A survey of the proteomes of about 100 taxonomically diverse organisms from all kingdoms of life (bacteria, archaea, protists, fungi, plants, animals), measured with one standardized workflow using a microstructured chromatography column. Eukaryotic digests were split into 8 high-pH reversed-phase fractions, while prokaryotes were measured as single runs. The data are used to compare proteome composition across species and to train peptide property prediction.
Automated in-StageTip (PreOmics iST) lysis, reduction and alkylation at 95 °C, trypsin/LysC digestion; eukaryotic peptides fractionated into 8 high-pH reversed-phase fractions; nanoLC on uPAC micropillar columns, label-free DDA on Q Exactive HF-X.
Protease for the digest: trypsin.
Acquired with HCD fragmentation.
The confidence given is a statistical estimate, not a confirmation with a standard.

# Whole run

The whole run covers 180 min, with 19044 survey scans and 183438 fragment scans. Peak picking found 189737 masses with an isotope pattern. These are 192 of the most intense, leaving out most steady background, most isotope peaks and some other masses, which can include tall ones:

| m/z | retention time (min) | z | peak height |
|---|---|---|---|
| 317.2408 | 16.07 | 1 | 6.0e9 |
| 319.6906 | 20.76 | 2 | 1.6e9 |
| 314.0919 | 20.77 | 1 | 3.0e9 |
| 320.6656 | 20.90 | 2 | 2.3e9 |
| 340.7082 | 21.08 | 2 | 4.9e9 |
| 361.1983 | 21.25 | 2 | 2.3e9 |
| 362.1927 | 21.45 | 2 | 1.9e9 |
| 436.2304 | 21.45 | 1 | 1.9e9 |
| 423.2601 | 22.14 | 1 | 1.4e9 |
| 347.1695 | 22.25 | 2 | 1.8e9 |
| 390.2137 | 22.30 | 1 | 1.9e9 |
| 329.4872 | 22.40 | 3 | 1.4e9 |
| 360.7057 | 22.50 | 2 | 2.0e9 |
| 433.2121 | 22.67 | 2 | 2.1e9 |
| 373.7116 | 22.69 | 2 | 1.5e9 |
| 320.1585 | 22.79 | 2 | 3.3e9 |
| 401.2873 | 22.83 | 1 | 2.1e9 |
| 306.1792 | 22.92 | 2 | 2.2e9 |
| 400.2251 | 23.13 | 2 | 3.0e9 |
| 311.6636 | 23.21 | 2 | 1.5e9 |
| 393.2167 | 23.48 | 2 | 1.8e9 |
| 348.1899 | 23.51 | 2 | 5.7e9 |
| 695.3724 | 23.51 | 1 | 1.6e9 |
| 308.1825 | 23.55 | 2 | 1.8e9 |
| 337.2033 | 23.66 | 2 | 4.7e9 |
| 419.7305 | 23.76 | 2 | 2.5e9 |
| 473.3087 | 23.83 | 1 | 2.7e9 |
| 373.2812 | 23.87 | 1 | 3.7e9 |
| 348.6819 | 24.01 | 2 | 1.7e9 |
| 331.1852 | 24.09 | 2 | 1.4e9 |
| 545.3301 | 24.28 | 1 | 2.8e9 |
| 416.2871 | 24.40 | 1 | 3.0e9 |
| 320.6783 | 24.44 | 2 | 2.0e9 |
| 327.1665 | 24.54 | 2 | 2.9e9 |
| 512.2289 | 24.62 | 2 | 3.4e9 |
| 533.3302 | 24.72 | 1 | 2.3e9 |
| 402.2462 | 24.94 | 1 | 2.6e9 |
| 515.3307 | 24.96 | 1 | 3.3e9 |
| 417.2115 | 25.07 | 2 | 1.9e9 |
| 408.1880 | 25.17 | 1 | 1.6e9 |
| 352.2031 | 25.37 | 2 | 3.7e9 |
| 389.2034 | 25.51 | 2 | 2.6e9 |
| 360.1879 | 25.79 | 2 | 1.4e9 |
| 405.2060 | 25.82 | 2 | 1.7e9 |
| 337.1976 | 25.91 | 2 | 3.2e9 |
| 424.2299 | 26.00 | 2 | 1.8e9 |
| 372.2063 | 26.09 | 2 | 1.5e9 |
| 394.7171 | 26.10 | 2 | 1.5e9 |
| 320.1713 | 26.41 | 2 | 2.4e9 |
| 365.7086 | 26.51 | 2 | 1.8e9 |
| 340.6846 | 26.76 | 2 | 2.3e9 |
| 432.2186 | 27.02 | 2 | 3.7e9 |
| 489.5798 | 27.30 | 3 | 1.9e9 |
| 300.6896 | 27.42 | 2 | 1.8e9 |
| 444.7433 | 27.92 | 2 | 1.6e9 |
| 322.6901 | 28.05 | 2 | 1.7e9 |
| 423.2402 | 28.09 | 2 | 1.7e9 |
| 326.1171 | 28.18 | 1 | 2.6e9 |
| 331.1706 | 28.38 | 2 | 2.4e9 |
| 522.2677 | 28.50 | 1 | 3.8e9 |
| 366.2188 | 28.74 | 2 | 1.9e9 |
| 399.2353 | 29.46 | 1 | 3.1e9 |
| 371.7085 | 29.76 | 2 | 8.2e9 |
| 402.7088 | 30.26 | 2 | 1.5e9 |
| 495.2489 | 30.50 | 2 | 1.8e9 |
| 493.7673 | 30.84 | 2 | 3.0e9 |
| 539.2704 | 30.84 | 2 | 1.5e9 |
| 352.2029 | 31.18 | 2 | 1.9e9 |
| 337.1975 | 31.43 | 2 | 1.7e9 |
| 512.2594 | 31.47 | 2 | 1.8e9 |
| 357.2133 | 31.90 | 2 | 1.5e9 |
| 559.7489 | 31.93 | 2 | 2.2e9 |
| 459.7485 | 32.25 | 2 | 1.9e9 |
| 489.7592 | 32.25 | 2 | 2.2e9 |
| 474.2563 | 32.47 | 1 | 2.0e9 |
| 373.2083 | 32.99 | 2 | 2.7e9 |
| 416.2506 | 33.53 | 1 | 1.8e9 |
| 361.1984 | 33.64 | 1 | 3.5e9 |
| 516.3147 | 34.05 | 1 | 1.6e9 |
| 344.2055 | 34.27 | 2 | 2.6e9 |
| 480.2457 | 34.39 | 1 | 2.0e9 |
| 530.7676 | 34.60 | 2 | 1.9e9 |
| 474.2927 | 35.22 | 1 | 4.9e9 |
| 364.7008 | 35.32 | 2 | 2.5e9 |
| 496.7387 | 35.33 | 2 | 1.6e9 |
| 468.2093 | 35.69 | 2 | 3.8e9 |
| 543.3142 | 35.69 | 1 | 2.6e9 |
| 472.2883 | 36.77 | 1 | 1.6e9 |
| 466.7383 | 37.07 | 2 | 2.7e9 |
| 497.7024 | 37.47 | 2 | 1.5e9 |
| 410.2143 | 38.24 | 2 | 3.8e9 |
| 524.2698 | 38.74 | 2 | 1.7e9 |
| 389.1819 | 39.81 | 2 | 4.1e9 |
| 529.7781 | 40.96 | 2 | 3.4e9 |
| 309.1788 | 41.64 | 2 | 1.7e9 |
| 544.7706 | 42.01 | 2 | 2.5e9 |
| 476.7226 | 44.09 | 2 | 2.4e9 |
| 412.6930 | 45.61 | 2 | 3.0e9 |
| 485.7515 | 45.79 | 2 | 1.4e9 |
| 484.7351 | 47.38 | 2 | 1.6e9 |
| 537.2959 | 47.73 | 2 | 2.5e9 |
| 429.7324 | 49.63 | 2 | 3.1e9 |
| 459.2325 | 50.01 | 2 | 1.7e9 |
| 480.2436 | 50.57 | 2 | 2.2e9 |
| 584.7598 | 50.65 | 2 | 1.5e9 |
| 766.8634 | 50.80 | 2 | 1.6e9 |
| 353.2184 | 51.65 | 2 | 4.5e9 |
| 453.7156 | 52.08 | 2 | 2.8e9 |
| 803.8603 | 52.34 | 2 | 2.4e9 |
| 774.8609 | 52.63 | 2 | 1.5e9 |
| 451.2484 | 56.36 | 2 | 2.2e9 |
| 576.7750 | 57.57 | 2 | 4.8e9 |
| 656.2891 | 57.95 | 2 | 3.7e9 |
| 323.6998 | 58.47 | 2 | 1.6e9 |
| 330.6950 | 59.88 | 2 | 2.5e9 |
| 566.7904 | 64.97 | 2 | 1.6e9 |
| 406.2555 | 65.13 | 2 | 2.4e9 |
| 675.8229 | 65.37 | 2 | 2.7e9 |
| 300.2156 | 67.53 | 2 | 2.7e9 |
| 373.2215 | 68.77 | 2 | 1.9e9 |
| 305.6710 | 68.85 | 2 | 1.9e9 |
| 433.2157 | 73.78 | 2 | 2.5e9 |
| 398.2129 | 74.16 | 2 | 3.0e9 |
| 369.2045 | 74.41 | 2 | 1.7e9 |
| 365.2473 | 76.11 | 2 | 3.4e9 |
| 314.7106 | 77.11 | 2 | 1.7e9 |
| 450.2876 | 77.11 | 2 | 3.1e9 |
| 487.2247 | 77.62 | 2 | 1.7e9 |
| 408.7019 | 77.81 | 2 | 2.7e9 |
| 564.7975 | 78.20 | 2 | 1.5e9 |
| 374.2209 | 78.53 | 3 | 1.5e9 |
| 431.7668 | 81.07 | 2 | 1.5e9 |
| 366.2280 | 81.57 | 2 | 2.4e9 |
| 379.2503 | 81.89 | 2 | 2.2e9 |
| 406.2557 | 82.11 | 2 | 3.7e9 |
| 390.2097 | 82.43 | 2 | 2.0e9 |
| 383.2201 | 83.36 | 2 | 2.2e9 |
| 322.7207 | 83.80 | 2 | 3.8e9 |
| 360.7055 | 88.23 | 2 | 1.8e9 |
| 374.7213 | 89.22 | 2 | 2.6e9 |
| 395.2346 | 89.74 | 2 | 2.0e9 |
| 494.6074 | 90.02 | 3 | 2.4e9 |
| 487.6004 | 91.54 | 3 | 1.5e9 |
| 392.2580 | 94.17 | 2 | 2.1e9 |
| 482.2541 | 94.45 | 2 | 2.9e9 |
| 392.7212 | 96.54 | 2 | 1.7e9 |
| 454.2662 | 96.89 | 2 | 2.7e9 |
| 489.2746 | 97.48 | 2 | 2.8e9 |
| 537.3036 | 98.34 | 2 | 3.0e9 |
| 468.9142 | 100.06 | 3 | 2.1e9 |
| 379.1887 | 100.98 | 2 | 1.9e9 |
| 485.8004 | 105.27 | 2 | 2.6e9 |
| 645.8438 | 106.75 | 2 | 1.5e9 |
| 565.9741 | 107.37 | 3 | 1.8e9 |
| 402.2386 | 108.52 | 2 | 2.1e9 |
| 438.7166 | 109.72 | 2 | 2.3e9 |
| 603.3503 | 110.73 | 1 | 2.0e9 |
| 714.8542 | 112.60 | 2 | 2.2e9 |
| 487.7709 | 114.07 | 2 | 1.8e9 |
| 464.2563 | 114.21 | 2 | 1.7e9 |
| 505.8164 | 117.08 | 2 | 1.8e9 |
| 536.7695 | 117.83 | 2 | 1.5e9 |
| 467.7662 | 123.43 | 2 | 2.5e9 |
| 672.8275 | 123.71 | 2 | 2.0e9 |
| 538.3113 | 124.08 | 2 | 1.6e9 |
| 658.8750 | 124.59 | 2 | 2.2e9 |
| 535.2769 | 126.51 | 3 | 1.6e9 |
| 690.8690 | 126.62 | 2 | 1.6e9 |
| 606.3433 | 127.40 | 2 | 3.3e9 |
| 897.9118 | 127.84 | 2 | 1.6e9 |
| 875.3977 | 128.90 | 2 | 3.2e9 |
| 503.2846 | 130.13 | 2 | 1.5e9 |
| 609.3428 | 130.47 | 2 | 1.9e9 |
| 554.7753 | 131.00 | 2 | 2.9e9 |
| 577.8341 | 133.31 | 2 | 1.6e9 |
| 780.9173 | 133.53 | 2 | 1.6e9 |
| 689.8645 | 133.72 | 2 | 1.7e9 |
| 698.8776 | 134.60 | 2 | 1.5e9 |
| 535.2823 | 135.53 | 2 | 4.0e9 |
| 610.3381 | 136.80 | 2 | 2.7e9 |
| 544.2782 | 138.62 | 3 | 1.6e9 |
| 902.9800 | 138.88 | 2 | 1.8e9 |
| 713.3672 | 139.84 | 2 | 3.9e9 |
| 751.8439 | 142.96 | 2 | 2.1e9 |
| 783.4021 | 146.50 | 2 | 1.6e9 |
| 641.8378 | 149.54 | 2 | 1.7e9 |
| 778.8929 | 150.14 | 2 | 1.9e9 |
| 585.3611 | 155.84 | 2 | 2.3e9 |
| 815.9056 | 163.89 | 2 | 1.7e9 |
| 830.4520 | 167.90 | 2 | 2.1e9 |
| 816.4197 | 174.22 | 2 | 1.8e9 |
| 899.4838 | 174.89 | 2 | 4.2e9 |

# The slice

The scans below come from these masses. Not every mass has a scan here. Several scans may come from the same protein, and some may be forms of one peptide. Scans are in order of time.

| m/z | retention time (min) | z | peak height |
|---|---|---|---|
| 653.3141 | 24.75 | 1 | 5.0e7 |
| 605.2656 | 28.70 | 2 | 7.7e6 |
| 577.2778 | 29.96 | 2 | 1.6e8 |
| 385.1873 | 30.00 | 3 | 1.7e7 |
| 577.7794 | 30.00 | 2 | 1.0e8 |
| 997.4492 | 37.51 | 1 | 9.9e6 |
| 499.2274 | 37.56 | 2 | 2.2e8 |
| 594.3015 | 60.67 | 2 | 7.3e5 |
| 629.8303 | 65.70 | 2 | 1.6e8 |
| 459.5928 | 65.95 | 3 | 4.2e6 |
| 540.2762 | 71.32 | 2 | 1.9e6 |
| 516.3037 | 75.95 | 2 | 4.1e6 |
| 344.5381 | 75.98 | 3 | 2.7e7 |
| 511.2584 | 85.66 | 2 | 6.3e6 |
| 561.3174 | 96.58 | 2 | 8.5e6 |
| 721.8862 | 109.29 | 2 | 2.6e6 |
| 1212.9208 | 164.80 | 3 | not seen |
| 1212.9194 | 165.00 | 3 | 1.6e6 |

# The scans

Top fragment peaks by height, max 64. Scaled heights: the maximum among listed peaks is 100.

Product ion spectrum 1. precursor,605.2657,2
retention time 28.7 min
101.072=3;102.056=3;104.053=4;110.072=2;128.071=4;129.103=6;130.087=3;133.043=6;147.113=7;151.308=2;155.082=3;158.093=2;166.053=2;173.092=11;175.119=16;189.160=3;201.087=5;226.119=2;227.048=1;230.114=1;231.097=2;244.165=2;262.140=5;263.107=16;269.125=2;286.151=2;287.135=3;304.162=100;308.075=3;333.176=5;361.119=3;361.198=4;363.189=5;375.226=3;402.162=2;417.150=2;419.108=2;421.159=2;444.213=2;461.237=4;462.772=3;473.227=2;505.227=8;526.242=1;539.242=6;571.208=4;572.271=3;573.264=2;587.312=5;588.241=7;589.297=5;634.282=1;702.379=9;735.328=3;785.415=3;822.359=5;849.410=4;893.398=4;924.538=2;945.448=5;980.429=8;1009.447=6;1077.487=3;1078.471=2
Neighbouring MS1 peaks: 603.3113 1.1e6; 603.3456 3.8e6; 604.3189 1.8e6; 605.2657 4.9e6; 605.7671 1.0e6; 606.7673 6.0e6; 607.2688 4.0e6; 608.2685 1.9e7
Fragment assignments: [(101.072, "imm Q"), (102.056, "imm E"), (104.053, "imm M"), (129.103, "y1-H2O+"), (130.087, "y1-NH3+"), (133.043, "imm C(cam)"), (147.113, "y1+"), (173.092, "a2+"), (201.087, "b2+"), (262.140, "y2+"), (333.176, "y3+"), (361.119, "b3+"), (421.159, "int(C(cam)M(ox)L)"), (444.213, "y4-NH3+"), (461.237, "y4+"), (473.227, "y8-CH4SO++"), (505.227, "y8++"), (572.271, "y5-NH3+"), (573.264, "prec-CH4SO++"), (589.297, "y5+"), (702.379, "y6+"), (785.415, "y7-CH4SO+"), (849.410, "y7+"), (945.448, "y8-CH4SO+"), (1009.447, "y8+")]
Potential peptides:
- AEC(cam)M(ox)LQQADK (confident)
Protein: Plastin-1 (PLS1, P19179)

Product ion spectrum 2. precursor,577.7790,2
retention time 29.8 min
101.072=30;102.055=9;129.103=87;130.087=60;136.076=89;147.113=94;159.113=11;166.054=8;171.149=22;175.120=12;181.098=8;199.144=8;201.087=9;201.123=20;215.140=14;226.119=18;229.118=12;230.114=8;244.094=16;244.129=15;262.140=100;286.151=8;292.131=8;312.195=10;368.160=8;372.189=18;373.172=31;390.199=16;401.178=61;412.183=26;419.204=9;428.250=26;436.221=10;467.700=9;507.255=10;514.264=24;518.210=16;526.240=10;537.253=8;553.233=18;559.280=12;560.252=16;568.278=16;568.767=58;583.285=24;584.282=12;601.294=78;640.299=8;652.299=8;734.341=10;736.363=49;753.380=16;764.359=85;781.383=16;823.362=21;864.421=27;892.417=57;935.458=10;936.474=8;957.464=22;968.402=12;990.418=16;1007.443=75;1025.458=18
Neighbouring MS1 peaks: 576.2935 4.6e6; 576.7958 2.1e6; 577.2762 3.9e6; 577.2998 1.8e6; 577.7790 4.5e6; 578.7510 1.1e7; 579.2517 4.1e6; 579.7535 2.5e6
Fragment assignments: [(101.072, "imm Q"), (102.055, "imm E"), (129.103, "y1-H2O+"), (130.087, "y1-NH3+"), (136.076, "imm Y"), (147.113, "y1+"), (201.123, "int(LS)"), (229.118, "int(DL)"), (244.094, "int(QD)"), (244.129, "y2-H2O+"), (262.140, "y2+"), (286.151, "b2+"), (292.131, "int(YQ)"), (372.189, "y3-H2O+"), (373.172, "y3-NH3+"), (390.199, "y3+"), (401.178, "b3+"), (514.264, "b4+"), (568.278, "prec-H2O++"), (568.767, "prec-NH3++"), (583.285, "b5-H2O+"), (601.294, "b5+"), (640.299, "y5+"), (736.363, "a6+"), (753.380, "y6+"), (764.359, "b6+"), (864.421, "a7+"), (892.417, "b7+"), (990.418, "b8-NH3+"), (1007.443, "b8+")]
Potential peptides:
- REDLSYQDK isolated at M+1 (confident)
Protein: Plastin-1 (PLS1, P19179)

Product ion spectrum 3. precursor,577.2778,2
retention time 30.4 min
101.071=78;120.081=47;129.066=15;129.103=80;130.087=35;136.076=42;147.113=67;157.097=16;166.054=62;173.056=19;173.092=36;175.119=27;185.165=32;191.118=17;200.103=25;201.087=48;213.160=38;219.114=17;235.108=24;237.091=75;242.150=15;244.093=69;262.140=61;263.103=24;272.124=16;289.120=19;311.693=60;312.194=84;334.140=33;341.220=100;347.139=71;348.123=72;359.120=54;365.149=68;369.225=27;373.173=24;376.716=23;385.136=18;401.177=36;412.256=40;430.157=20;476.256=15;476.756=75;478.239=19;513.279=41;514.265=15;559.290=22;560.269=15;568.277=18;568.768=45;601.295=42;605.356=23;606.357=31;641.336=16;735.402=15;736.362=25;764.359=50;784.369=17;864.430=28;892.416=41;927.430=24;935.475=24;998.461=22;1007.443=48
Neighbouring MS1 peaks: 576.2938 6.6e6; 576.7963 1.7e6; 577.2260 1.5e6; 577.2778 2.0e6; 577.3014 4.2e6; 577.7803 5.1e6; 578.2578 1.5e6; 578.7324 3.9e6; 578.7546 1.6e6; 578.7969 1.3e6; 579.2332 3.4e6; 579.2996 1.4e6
Fragment assignments: [(101.071, "imm Q"), (129.103, "y1-H2O+"), (130.087, "y1-NH3+"), (136.076, "imm Y"), (147.113, "y1+"), (262.140, "y2+"), (373.173, "y3-NH3+"), (401.177, "b3+"), (514.265, "b4+"), (568.277, "prec-H2O++"), (568.768, "prec-NH3++"), (601.295, "b5+"), (736.362, "a6+"), (764.359, "b6+"), (892.416, "b7+"), (1007.443, "b8+")]
Potential peptides:
- REDLSYQDK (confident)
Protein: Plastin-1 (PLS1, P19179)

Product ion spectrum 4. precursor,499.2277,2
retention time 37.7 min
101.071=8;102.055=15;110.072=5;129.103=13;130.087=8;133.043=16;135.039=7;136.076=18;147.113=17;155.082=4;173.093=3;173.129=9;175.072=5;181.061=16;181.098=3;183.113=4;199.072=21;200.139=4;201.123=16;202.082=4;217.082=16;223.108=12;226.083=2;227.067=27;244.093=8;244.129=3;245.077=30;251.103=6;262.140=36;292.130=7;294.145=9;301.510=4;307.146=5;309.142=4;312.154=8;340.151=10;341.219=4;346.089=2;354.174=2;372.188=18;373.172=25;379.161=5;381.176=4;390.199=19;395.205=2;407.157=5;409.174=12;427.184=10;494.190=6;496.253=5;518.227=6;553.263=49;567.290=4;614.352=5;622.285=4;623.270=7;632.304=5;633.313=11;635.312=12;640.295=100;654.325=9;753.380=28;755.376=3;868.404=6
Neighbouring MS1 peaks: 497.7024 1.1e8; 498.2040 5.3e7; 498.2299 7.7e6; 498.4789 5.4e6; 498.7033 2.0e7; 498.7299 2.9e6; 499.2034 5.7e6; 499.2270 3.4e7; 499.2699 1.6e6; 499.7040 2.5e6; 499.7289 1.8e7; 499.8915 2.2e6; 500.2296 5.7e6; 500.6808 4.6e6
Relative to scan 3, this peptide measures about 156.10 Da lighter. The peaks in common include scan 3's y1+ and y2+. Moved by the same mass: that scan's b3+ to 245.077 (b2+ here).
Fragment assignments: [(101.071, "imm Q"), (102.055, "a1+"), (129.103, "y1-H2O+"), (130.087, "y1-NH3+"), (136.076, "imm Y"), (147.113, "y1+"), (173.129, "int(LS-CO)"), (183.113, "int(LS-H2O)"), (201.123, "int(LS)"), (217.082, "a2+"), (223.108, "int(SY-CO)"), (227.067, "b2-H2O+"), (244.093, "int(QD)"), (244.129, "y2-H2O+"), (245.077, "b2+"), (251.103, "int(SY)"), (262.140, "y2+"), (292.130, "int(YQ)"), (340.151, "b3-H2O+"), (372.188, "y3-H2O+"), (373.172, "y3-NH3+"), (379.161, "int(SYQ)"), (390.199, "y3+"), (407.157, "int(YQD)"), (427.184, "b4-H2O+"), (494.190, "int(SYQD)"), (553.263, "y4+"), (622.285, "y5-H2O+"), (623.270, "y5-NH3+"), (640.295, "y5+"), (753.380, "y6+"), (868.404, "y7+")]
Potential peptides:
- EDLSYQDK (confident)
Protein: Plastin-1 (PLS1, P19179)

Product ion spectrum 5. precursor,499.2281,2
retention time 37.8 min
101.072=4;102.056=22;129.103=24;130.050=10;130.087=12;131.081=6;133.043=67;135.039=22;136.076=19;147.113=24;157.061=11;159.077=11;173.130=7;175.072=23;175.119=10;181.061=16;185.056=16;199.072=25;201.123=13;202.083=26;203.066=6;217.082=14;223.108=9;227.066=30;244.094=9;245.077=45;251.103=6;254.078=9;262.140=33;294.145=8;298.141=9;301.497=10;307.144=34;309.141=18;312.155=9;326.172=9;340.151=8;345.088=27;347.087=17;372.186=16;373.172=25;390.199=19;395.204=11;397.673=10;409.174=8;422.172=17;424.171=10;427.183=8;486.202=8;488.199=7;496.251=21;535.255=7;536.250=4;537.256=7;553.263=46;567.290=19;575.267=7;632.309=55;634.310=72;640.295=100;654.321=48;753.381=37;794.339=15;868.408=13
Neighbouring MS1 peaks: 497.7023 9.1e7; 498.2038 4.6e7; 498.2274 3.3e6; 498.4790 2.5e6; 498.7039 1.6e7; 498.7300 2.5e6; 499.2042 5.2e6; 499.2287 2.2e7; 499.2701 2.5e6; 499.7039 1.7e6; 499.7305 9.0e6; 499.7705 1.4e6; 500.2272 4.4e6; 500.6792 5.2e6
The same precursor as scan 4 and at about the same time. The peaks in common include scan 4's b2+, y1+, y2+, y3+, y4+, y5+, y6+ and y7+.
Fragment assignments: [(101.072, "imm Q"), (102.056, "a1+"), (129.103, "y1-H2O+"), (130.087, "y1-NH3+"), (136.076, "imm Y"), (147.113, "y1+"), (217.082, "a2+"), (227.066, "b2-H2O+"), (245.077, "b2+"), (262.140, "y2+"), (340.151, "b3-H2O+"), (372.186, "y3-H2O+"), (373.172, "y3-NH3+"), (390.199, "y3+"), (427.183, "b4-H2O+"), (535.255, "y4-H2O+"), (553.263, "y4+"), (640.295, "y5+"), (753.381, "y6+"), (868.408, "y7+")]
Potential peptides:
- EDLSYQDK (confident)
Protein: Plastin-1 (PLS1, P19179)

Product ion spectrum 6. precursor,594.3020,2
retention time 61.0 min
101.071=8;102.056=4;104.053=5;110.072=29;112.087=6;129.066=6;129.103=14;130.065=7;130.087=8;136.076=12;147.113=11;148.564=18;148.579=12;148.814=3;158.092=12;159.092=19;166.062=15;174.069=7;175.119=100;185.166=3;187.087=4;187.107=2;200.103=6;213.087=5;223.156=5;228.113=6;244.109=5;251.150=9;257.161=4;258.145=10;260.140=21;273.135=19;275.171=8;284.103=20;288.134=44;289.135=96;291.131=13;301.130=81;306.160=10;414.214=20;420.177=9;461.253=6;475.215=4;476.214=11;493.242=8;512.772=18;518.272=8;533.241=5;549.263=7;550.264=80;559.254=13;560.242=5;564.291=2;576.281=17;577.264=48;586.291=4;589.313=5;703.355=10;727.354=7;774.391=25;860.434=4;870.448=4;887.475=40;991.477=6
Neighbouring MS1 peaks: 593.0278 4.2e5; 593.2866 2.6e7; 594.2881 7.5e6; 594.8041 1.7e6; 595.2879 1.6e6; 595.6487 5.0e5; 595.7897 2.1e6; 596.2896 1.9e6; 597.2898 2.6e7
Fragment assignments: [(101.071, "imm Q"), (110.072, "imm H"), (129.103, "y1-H2O+"), (130.087, "y1-NH3+"), (136.076, "imm Y"), (147.113, "y1+"), (159.092, "imm W"), (257.161, "y2-H2O+"), (258.145, "y2-NH3+"), (273.135, "a2+"), (275.171, "y2+"), (301.130, "b2+"), (414.214, "b3+"), (461.253, "y3+"), (512.772, "y9++"), (518.272, "y4+"), (589.313, "y5+"), (703.355, "y6+"), (727.354, "b7+"), (774.391, "y7+"), (870.448, "y8-NH3+"), (887.475, "y8+")]
Potential peptides:
- YHLANAGWQK (confident)
Protein: Plastin-1 (PLS1, P19179)

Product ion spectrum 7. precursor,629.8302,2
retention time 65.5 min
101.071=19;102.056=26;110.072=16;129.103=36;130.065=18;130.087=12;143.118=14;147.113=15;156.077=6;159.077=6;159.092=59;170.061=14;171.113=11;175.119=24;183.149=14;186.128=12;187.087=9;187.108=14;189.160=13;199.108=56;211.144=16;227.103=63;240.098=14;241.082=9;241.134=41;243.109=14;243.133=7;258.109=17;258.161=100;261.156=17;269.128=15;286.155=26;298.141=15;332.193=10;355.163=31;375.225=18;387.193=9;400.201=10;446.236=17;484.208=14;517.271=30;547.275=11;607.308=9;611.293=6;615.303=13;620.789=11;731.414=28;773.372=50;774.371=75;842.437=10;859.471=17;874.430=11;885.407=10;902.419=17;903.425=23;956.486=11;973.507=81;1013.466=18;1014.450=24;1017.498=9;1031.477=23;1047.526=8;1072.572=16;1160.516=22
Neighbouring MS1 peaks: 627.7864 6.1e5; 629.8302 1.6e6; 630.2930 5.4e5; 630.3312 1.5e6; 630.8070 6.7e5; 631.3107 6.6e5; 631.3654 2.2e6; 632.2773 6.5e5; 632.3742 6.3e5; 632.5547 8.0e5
Fragment assignments: [(101.071, "imm Q"), (129.103, "y1-H2O+"), (130.087, "y1-NH3+"), (147.113, "y1+"), (159.092, "imm W"), (258.161, "a2+"), (261.156, "y2+"), (286.155, "b2+"), (332.193, "y3+"), (400.201, "b3+"), (446.236, "y4+"), (517.271, "y5+"), (611.293, "b5-H2O+"), (731.414, "y7+"), (842.437, "y8-NH3+"), (859.471, "y8+"), (956.486, "y9-NH3+"), (973.507, "y9+"), (1072.572, "y10+")]
Potential peptides:
- WVNQTLANANK (confident)
Protein: Plastin-1 (PLS1, P19179)

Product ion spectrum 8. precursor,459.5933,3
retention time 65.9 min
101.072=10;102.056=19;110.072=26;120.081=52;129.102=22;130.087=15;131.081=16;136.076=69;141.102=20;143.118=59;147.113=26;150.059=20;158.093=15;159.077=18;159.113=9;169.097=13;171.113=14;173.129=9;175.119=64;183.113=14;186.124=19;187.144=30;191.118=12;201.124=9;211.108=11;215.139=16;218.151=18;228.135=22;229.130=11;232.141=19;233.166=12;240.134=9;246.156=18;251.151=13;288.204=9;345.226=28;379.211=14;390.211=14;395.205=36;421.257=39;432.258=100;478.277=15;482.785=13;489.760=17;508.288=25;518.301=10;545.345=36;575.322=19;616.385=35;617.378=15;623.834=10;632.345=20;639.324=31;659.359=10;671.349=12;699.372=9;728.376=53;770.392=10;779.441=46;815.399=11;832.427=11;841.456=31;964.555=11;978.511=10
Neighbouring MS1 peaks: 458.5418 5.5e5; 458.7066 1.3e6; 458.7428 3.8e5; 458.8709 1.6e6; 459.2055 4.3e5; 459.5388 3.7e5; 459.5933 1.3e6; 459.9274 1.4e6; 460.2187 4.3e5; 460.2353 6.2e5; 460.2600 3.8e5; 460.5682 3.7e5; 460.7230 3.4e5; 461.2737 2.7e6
Fragment assignments: [(136.076, "imm Y"), (143.118, "int(VA-CO)"), (158.093, "y1-NH3+"), (171.113, "int(VA)"), (173.129, "int(IS-CO)"), (175.119, "y1+"), (183.113, "int(IS-H2O)"), (201.124, "int(IS)"), (211.108, "b2-NH3+"), (228.135, "b2+"), (229.130, "y2-NH3+"), (246.156, "y2+"), (345.226, "y3+"), (395.205, "b4-H2O+"), (432.258, "y4+"), (482.785, "y8++"), (518.301, "y9++"), (545.345, "y5+"), (575.322, "y10++"), (616.385, "y6+"), (623.834, "y11-NH3++"), (632.345, "y11++"), (779.441, "y7+"), (815.399, "b7-NH3+"), (832.427, "b7+"), (964.555, "y8+")]
Potential peptides:
- LNNAK(cam)YAISVAR (fairly confident)
Protein: Plastin-1 (PLS1, P19179)

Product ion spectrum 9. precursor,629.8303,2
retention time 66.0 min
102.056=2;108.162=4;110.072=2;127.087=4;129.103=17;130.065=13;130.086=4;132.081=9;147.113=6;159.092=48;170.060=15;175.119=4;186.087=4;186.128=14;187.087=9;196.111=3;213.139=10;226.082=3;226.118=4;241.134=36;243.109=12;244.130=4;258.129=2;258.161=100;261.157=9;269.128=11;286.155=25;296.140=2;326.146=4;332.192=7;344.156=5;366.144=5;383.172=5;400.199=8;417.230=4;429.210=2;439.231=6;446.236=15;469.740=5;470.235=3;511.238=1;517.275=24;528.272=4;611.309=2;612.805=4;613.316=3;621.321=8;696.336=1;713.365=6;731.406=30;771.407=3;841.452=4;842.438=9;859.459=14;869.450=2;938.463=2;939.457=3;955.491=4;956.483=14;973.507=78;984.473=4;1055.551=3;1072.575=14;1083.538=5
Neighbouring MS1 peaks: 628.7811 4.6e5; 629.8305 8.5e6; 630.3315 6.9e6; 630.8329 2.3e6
The same precursor as scan 7. The peaks in common include scan 7's y2+, y3+, y4+, y5+, y7+, y8+, y9+ and y10+.
Fragment assignments: [(129.103, "y1-H2O+"), (130.086, "y1-NH3+"), (147.113, "y1+"), (159.092, "imm W"), (186.087, "int(AN)"), (243.109, "int(NQ)"), (244.130, "y2-NH3+"), (258.161, "a2+"), (261.157, "y2+"), (286.155, "b2+"), (326.146, "int(NQT-H2O)"), (332.192, "y3+"), (344.156, "int(NQT)"), (383.172, "b3-NH3+"), (400.199, "b3+"), (429.210, "y4-NH3+"), (446.236, "y4+"), (517.275, "y5+"), (528.272, "y10-NH3++"), (621.321, "prec-NH3++"), (731.406, "y7+"), (841.452, "y8-H2O+"), (842.438, "y8-NH3+"), (859.459, "y8+"), (955.491, "y9-H2O+"), (956.483, "y9-NH3+"), (973.507, "y9+"), (1055.551, "y10-NH3+"), (1072.575, "y10+")]
Potential peptides:
- WVNQTLANANK (confident)
Protein: Plastin-1 (PLS1, P19179)

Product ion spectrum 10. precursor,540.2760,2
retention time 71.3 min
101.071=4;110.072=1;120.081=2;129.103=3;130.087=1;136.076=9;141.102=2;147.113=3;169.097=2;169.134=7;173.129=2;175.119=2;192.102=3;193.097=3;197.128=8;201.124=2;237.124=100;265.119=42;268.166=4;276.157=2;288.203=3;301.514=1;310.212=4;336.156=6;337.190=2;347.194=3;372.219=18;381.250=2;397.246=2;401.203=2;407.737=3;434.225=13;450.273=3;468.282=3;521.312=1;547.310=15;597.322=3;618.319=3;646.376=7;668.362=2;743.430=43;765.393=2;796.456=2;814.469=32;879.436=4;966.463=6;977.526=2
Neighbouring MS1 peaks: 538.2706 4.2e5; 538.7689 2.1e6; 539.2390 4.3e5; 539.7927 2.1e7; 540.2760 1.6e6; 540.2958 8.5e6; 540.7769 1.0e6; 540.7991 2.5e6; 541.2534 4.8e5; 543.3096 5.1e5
Fragment assignments: [(101.071, "imm Q"), (120.081, "imm F"), (173.129, "a2+"), (175.119, "y1+"), (201.124, "b2+"), (288.203, "y2+"), (618.319, "y5+"), (765.393, "y6+"), (879.436, "y7+"), (966.463, "y8+")]
Potential peptides:
- ISNFSQDIR (fairly confident)
Protein: Plastin-1 (PLS1, P19179)

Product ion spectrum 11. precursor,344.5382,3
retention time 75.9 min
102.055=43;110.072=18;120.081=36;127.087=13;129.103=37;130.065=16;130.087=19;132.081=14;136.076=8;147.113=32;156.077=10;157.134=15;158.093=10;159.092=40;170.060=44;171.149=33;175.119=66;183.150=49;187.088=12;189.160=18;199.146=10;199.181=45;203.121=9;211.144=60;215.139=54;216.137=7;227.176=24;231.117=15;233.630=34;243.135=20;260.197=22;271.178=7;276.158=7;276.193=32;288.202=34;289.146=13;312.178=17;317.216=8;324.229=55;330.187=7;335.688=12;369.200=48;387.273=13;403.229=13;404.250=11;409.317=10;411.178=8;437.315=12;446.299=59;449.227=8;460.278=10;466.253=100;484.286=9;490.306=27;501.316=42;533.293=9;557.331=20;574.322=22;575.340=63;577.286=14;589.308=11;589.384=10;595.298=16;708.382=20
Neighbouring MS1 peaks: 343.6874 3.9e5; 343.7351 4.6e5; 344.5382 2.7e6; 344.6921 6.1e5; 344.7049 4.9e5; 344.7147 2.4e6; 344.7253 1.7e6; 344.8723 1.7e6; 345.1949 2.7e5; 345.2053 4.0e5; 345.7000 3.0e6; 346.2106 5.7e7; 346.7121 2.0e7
Fragment assignments: [(102.055, "imm E"), (110.072, "imm H"), (158.093, "y1-NH3+"), (175.119, "y1+"), (183.150, "a2+"), (211.144, "b2+"), (233.630, "y4++"), (289.146, "y5-H2O++"), (312.178, "y2+"), (324.229, "b3+"), (369.200, "y3+"), (409.317, "a4+"), (437.315, "b4+"), (449.227, "y4-NH3+"), (466.253, "y4+"), (577.286, "y5-H2O+"), (595.298, "y5+"), (708.382, "y6+")]
Potential peptides:
- PLLLEPGHR (confident)
Protein: Tubulin--tyrosine ligase (TTL, A0A8V0Z8P0)

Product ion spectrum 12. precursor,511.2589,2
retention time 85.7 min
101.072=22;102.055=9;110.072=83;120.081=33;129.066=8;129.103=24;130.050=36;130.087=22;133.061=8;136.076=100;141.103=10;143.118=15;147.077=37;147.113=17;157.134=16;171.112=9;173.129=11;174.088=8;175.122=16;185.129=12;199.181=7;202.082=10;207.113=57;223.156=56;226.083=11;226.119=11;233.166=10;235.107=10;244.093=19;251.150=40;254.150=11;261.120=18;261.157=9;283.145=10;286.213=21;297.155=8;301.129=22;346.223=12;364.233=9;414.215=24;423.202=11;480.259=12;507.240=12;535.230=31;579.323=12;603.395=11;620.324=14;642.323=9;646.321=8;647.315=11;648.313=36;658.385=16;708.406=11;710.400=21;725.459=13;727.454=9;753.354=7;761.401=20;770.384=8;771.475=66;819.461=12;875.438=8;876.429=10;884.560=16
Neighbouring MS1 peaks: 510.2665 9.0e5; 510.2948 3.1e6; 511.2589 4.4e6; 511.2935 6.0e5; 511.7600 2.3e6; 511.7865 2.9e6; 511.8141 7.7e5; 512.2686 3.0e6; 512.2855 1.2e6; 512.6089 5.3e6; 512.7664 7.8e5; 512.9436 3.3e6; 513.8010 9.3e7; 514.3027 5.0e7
Fragment assignments: [(101.072, "imm Q"), (110.072, "imm H"), (129.066, "y1-H2O+"), (130.050, "y1-NH3+"), (136.076, "imm Y"), (147.077, "y1+"), (207.113, "a2+"), (235.107, "b2+"), (244.093, "y2-NH3+"), (261.120, "y2+"), (364.233, "int(HLL)"), (414.215, "int(YHL)"), (535.230, "b4+"), (620.324, "a5+"), (648.313, "b5+"), (761.401, "b6+"), (770.384, "y6-NH3+"), (875.438, "b7+")]
Potential peptides:
- AYYHLLNQ (confident)
Protein: Plastin-1 (PLS1, P19179)

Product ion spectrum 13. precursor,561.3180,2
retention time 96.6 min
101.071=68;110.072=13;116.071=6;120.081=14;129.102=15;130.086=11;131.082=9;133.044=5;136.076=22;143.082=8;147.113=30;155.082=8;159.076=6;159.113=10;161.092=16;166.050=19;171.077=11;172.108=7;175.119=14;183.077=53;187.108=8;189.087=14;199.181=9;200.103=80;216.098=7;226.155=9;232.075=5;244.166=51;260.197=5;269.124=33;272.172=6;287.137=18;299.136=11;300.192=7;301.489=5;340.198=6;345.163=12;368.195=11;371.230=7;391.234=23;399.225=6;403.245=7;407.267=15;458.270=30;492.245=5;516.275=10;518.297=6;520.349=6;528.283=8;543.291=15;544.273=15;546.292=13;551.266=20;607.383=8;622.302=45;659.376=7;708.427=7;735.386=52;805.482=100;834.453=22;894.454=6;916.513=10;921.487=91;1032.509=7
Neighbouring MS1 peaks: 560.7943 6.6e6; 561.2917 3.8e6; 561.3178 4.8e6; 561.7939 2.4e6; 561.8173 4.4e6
Fragment assignments: [(101.071, "imm Q"), (120.081, "imm F"), (129.102, "y1-H2O+"), (130.086, "y1-NH3+"), (147.113, "y1+"), (161.092, "a2+"), (171.077, "b2-H2O+"), (189.087, "b2+"), (260.197, "y2+"), (299.136, "b3-H2O+"), (399.225, "int(PTSI)"), (403.245, "y7++"), (407.267, "y3+"), (458.270, "y8-H2O++"), (520.349, "y4+"), (546.292, "int(PTSIF)"), (607.383, "y5+"), (659.376, "int(PTSIFI)"), (708.427, "y6+"), (805.482, "y7+"), (916.513, "y8-NH3+")]
Potential peptides:
- TSQPTSIFIK (fairly confident)
Protein: Tubulin--tyrosine ligase (TTL, A0A8V0Z8P0)
Further peaks fit a co-eluting peptide: AQSVIAC(cam)FPK (2+), giving b2+ 200.103, y2+ 244.166, b3+ 287.137, y3+ 391.234, y4+ 551.266, y5+ 622.302, y6+ 735.386, y7+ 834.453, y8+ 921.487

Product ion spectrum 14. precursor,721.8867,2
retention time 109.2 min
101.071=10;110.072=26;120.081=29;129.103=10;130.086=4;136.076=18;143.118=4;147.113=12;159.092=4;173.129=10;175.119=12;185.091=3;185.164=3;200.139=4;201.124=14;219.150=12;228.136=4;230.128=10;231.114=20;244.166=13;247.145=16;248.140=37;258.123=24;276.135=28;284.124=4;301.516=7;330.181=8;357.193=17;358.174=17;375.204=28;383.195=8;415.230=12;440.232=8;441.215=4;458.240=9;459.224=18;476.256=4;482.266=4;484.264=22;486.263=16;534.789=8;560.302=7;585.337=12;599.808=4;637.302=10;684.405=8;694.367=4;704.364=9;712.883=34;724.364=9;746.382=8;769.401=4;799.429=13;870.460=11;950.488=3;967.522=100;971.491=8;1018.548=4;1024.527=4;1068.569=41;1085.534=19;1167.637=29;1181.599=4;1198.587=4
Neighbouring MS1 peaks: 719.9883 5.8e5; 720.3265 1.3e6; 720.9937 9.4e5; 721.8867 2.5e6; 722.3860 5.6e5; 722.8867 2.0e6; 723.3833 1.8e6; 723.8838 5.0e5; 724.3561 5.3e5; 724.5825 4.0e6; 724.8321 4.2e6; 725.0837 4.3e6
Fragment assignments: [(101.071, "a1+"), (120.081, "imm F"), (129.103, "y1-H2O+"), (130.086, "y1-NH3+"), (147.113, "y1+"), (173.129, "int(VT-CO)"), (201.124, "int(VT)"), (219.150, "int(FV-CO)"), (228.136, "int(VAG)"), (244.166, "y2+"), (247.145, "int(FV)"), (248.140, "a2+"), (258.123, "b2-H2O+"), (276.135, "b2+"), (284.124, "int(PAD)"), (357.193, "b3-H2O+"), (358.174, "b3-NH3+"), (375.204, "b3+"), (383.195, "int(PADV)"), (415.230, "y4+"), (458.240, "b4-H2O+"), (459.224, "b4-NH3+"), (476.256, "b4+"), (484.264, "y10++"), (486.263, "y5+"), (534.789, "y11++"), (585.337, "y6+"), (684.405, "y7+"), (712.883, "prec-H2O++"), (799.429, "y8+"), (950.488, "y10-NH3+"), (967.522, "y10+"), (1068.569, "y11+"), (1167.637, "y12+"), (1181.599, "b12-H2O+")]
Potential peptides:
- QFVTPADVVAGNPK (confident)
Protein: Plastin-1 (PLS1, P19179)

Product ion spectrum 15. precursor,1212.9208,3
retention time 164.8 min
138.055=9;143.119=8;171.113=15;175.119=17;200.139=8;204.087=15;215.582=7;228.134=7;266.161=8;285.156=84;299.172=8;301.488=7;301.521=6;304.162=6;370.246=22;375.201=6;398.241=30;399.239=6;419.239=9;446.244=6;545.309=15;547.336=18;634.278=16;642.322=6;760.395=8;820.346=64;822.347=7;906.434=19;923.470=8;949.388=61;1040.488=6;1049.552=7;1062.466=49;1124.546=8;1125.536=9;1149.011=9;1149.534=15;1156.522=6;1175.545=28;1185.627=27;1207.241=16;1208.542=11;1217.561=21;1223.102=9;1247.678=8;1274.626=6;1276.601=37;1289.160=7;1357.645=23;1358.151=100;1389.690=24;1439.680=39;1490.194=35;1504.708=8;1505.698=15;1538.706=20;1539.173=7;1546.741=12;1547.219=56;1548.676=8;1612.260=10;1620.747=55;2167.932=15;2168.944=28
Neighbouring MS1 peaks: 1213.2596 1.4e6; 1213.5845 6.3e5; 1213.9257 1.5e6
Fragment assignments: [(143.119, "a2+"), (171.113, "b2+"), (175.119, "y1+"), (200.139, "int(NL-CO)"), (228.134, "int(NL)"), (266.161, "int(HK)"), (285.156, "b3+"), (299.172, "int(ANL)"), (304.162, "y2+"), (370.246, "a4+"), (375.201, "int(NLF)"), (398.241, "b4+"), (419.239, "int(PALH)"), (545.309, "b5+"), (547.336, "int(PALHK)"), (634.278, "y5+"), (642.322, "b6-NH3+"), (760.395, "b7+"), (820.346, "y7+"), (906.434, "b8-NH3+"), (923.470, "b8+"), (949.388, "y8+"), (1062.466, "y9+"), (1124.546, "b20++"), (1175.545, "y10+"), (1207.241, "prec-NH3+++"), (1208.542, "y21-NH3++"), (1223.102, "b22-NH3++"), (1276.601, "y11+"), (1357.645, "y24++"), (1389.690, "y12+"), (1504.708, "y13+"), (1546.741, "y27++"), (2167.932, "y19+"), (2168.944, "y19+ M+1")]
Potential peptides:
- VANLFNTYPALHKPDNSSYDLTLLEGESNEER (confident)
Protein: Plastin-1 (PLS1, P19179)

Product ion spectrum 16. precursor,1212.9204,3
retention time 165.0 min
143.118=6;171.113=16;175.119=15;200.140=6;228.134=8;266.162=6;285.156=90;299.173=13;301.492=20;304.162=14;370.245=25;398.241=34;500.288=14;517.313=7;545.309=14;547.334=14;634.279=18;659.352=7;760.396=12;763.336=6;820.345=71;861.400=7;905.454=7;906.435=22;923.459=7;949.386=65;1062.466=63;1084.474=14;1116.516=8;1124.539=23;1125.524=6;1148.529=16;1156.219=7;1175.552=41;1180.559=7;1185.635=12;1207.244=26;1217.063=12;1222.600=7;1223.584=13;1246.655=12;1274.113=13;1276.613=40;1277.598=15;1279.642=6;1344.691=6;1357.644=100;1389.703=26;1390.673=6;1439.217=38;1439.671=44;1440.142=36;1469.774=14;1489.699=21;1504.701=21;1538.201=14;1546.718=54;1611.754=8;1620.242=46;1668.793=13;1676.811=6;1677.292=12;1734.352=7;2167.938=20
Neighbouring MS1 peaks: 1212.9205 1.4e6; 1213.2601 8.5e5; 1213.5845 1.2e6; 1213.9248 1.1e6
Same precursor as scan 15 and at about the same time. Recurring here: scan 15's y9+, y10+, y11+, y12+, y13+, y19+, y24++ and y27++.
Fragment assignments: [(143.118, "a2+"), (171.113, "b2+"), (175.119, "y1+"), (200.140, "int(NL-CO)"), (228.134, "int(NL)"), (266.162, "int(HK)"), (285.156, "b3+"), (299.173, "int(ANL)"), (304.162, "y2+"), (370.245, "a4+"), (398.241, "b4+"), (517.313, "a5+"), (545.309, "b5+"), (547.334, "int(PALHK)"), (634.279, "y5+"), (659.352, "b6+"), (760.396, "b7+"), (763.336, "y6+"), (820.345, "y7+"), (905.454, "b8-H2O+"), (906.435, "b8-NH3+"), (923.459, "b8+"), (949.386, "y8+"), (1062.466, "y9+"), (1084.474, "y19++"), (1124.539, "b20++"), (1148.529, "y20++"), (1156.219, "y30+++"), (1175.552, "y10+"), (1207.244, "prec-NH3+++"), (1217.063, "y21++"), (1222.600, "b22-H2O++"), (1276.613, "y11+"), (1279.642, "b23-NH3++"), (1344.691, "b24++"), (1357.644, "y24++"), (1389.703, "y12+"), (1469.774, "b13+"), (1489.699, "y26++"), (1504.701, "y13+"), (1538.201, "y27-NH3++"), (1546.718, "y27++"), (1611.754, "y28-NH3++"), (1620.242, "y28++"), (1676.811, "y29++"), (2167.938, "y19+")]
Potential peptides:
- VANLFNTYPALHKPDNSSYDLTLLEGESNEER (confident)
Protein: Plastin-1 (PLS1, P19179)

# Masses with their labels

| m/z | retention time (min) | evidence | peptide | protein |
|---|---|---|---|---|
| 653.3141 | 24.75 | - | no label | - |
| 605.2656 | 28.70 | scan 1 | AEC(cam)M(ox)LQQADK | PLS1 |
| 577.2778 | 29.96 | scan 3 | REDLSYQDK | PLS1 |
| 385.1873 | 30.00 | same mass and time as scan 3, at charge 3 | REDLSYQDK | PLS1 |
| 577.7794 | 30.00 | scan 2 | REDLSYQDK isolated at M+1 | PLS1 |
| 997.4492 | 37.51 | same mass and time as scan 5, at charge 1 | EDLSYQDK | PLS1 |
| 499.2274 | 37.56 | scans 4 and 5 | EDLSYQDK | PLS1 |
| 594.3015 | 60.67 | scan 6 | YHLANAGWQK | PLS1 |
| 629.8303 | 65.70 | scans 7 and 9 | WVNQTLANANK | PLS1 |
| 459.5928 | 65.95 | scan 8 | LNNAK(cam)YAISVAR | PLS1 |
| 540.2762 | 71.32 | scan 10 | ISNFSQDIR | PLS1 |
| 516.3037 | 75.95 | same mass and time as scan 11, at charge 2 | PLLLEPGHR | TTL |
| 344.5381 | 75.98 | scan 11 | PLLLEPGHR | TTL |
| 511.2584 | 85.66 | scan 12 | AYYHLLNQ | PLS1 |
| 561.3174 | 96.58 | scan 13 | TSQPTSIFIK | TTL |
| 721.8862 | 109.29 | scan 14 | QFVTPADVVAGNPK | PLS1 |
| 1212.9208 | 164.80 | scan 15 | VANLFNTYPALHKPDNSSYDLTLLEGESNEER | PLS1 |
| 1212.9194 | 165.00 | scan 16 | VANLFNTYPALHKPDNSSYDLTLLEGESNEER | PLS1 |

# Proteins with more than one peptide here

- Scans 1, 2, 3, 4, 5, 6, 7, 8, 9, 10, 12, 14, 15 and 16: 10 peptides of Plastin-1 (PLS1, P19179). These scans cover residues 278-296, 300-307, 336-345, 350-363, 369-400, 526-536 and 573-593 of its 630 residues.
- Scans 11 and 13: 2 peptides of Tubulin--tyrosine ligase (TTL, A0A8V0Z8P0). These scans cover residues 222-230 and 401-410 of its 411 residues.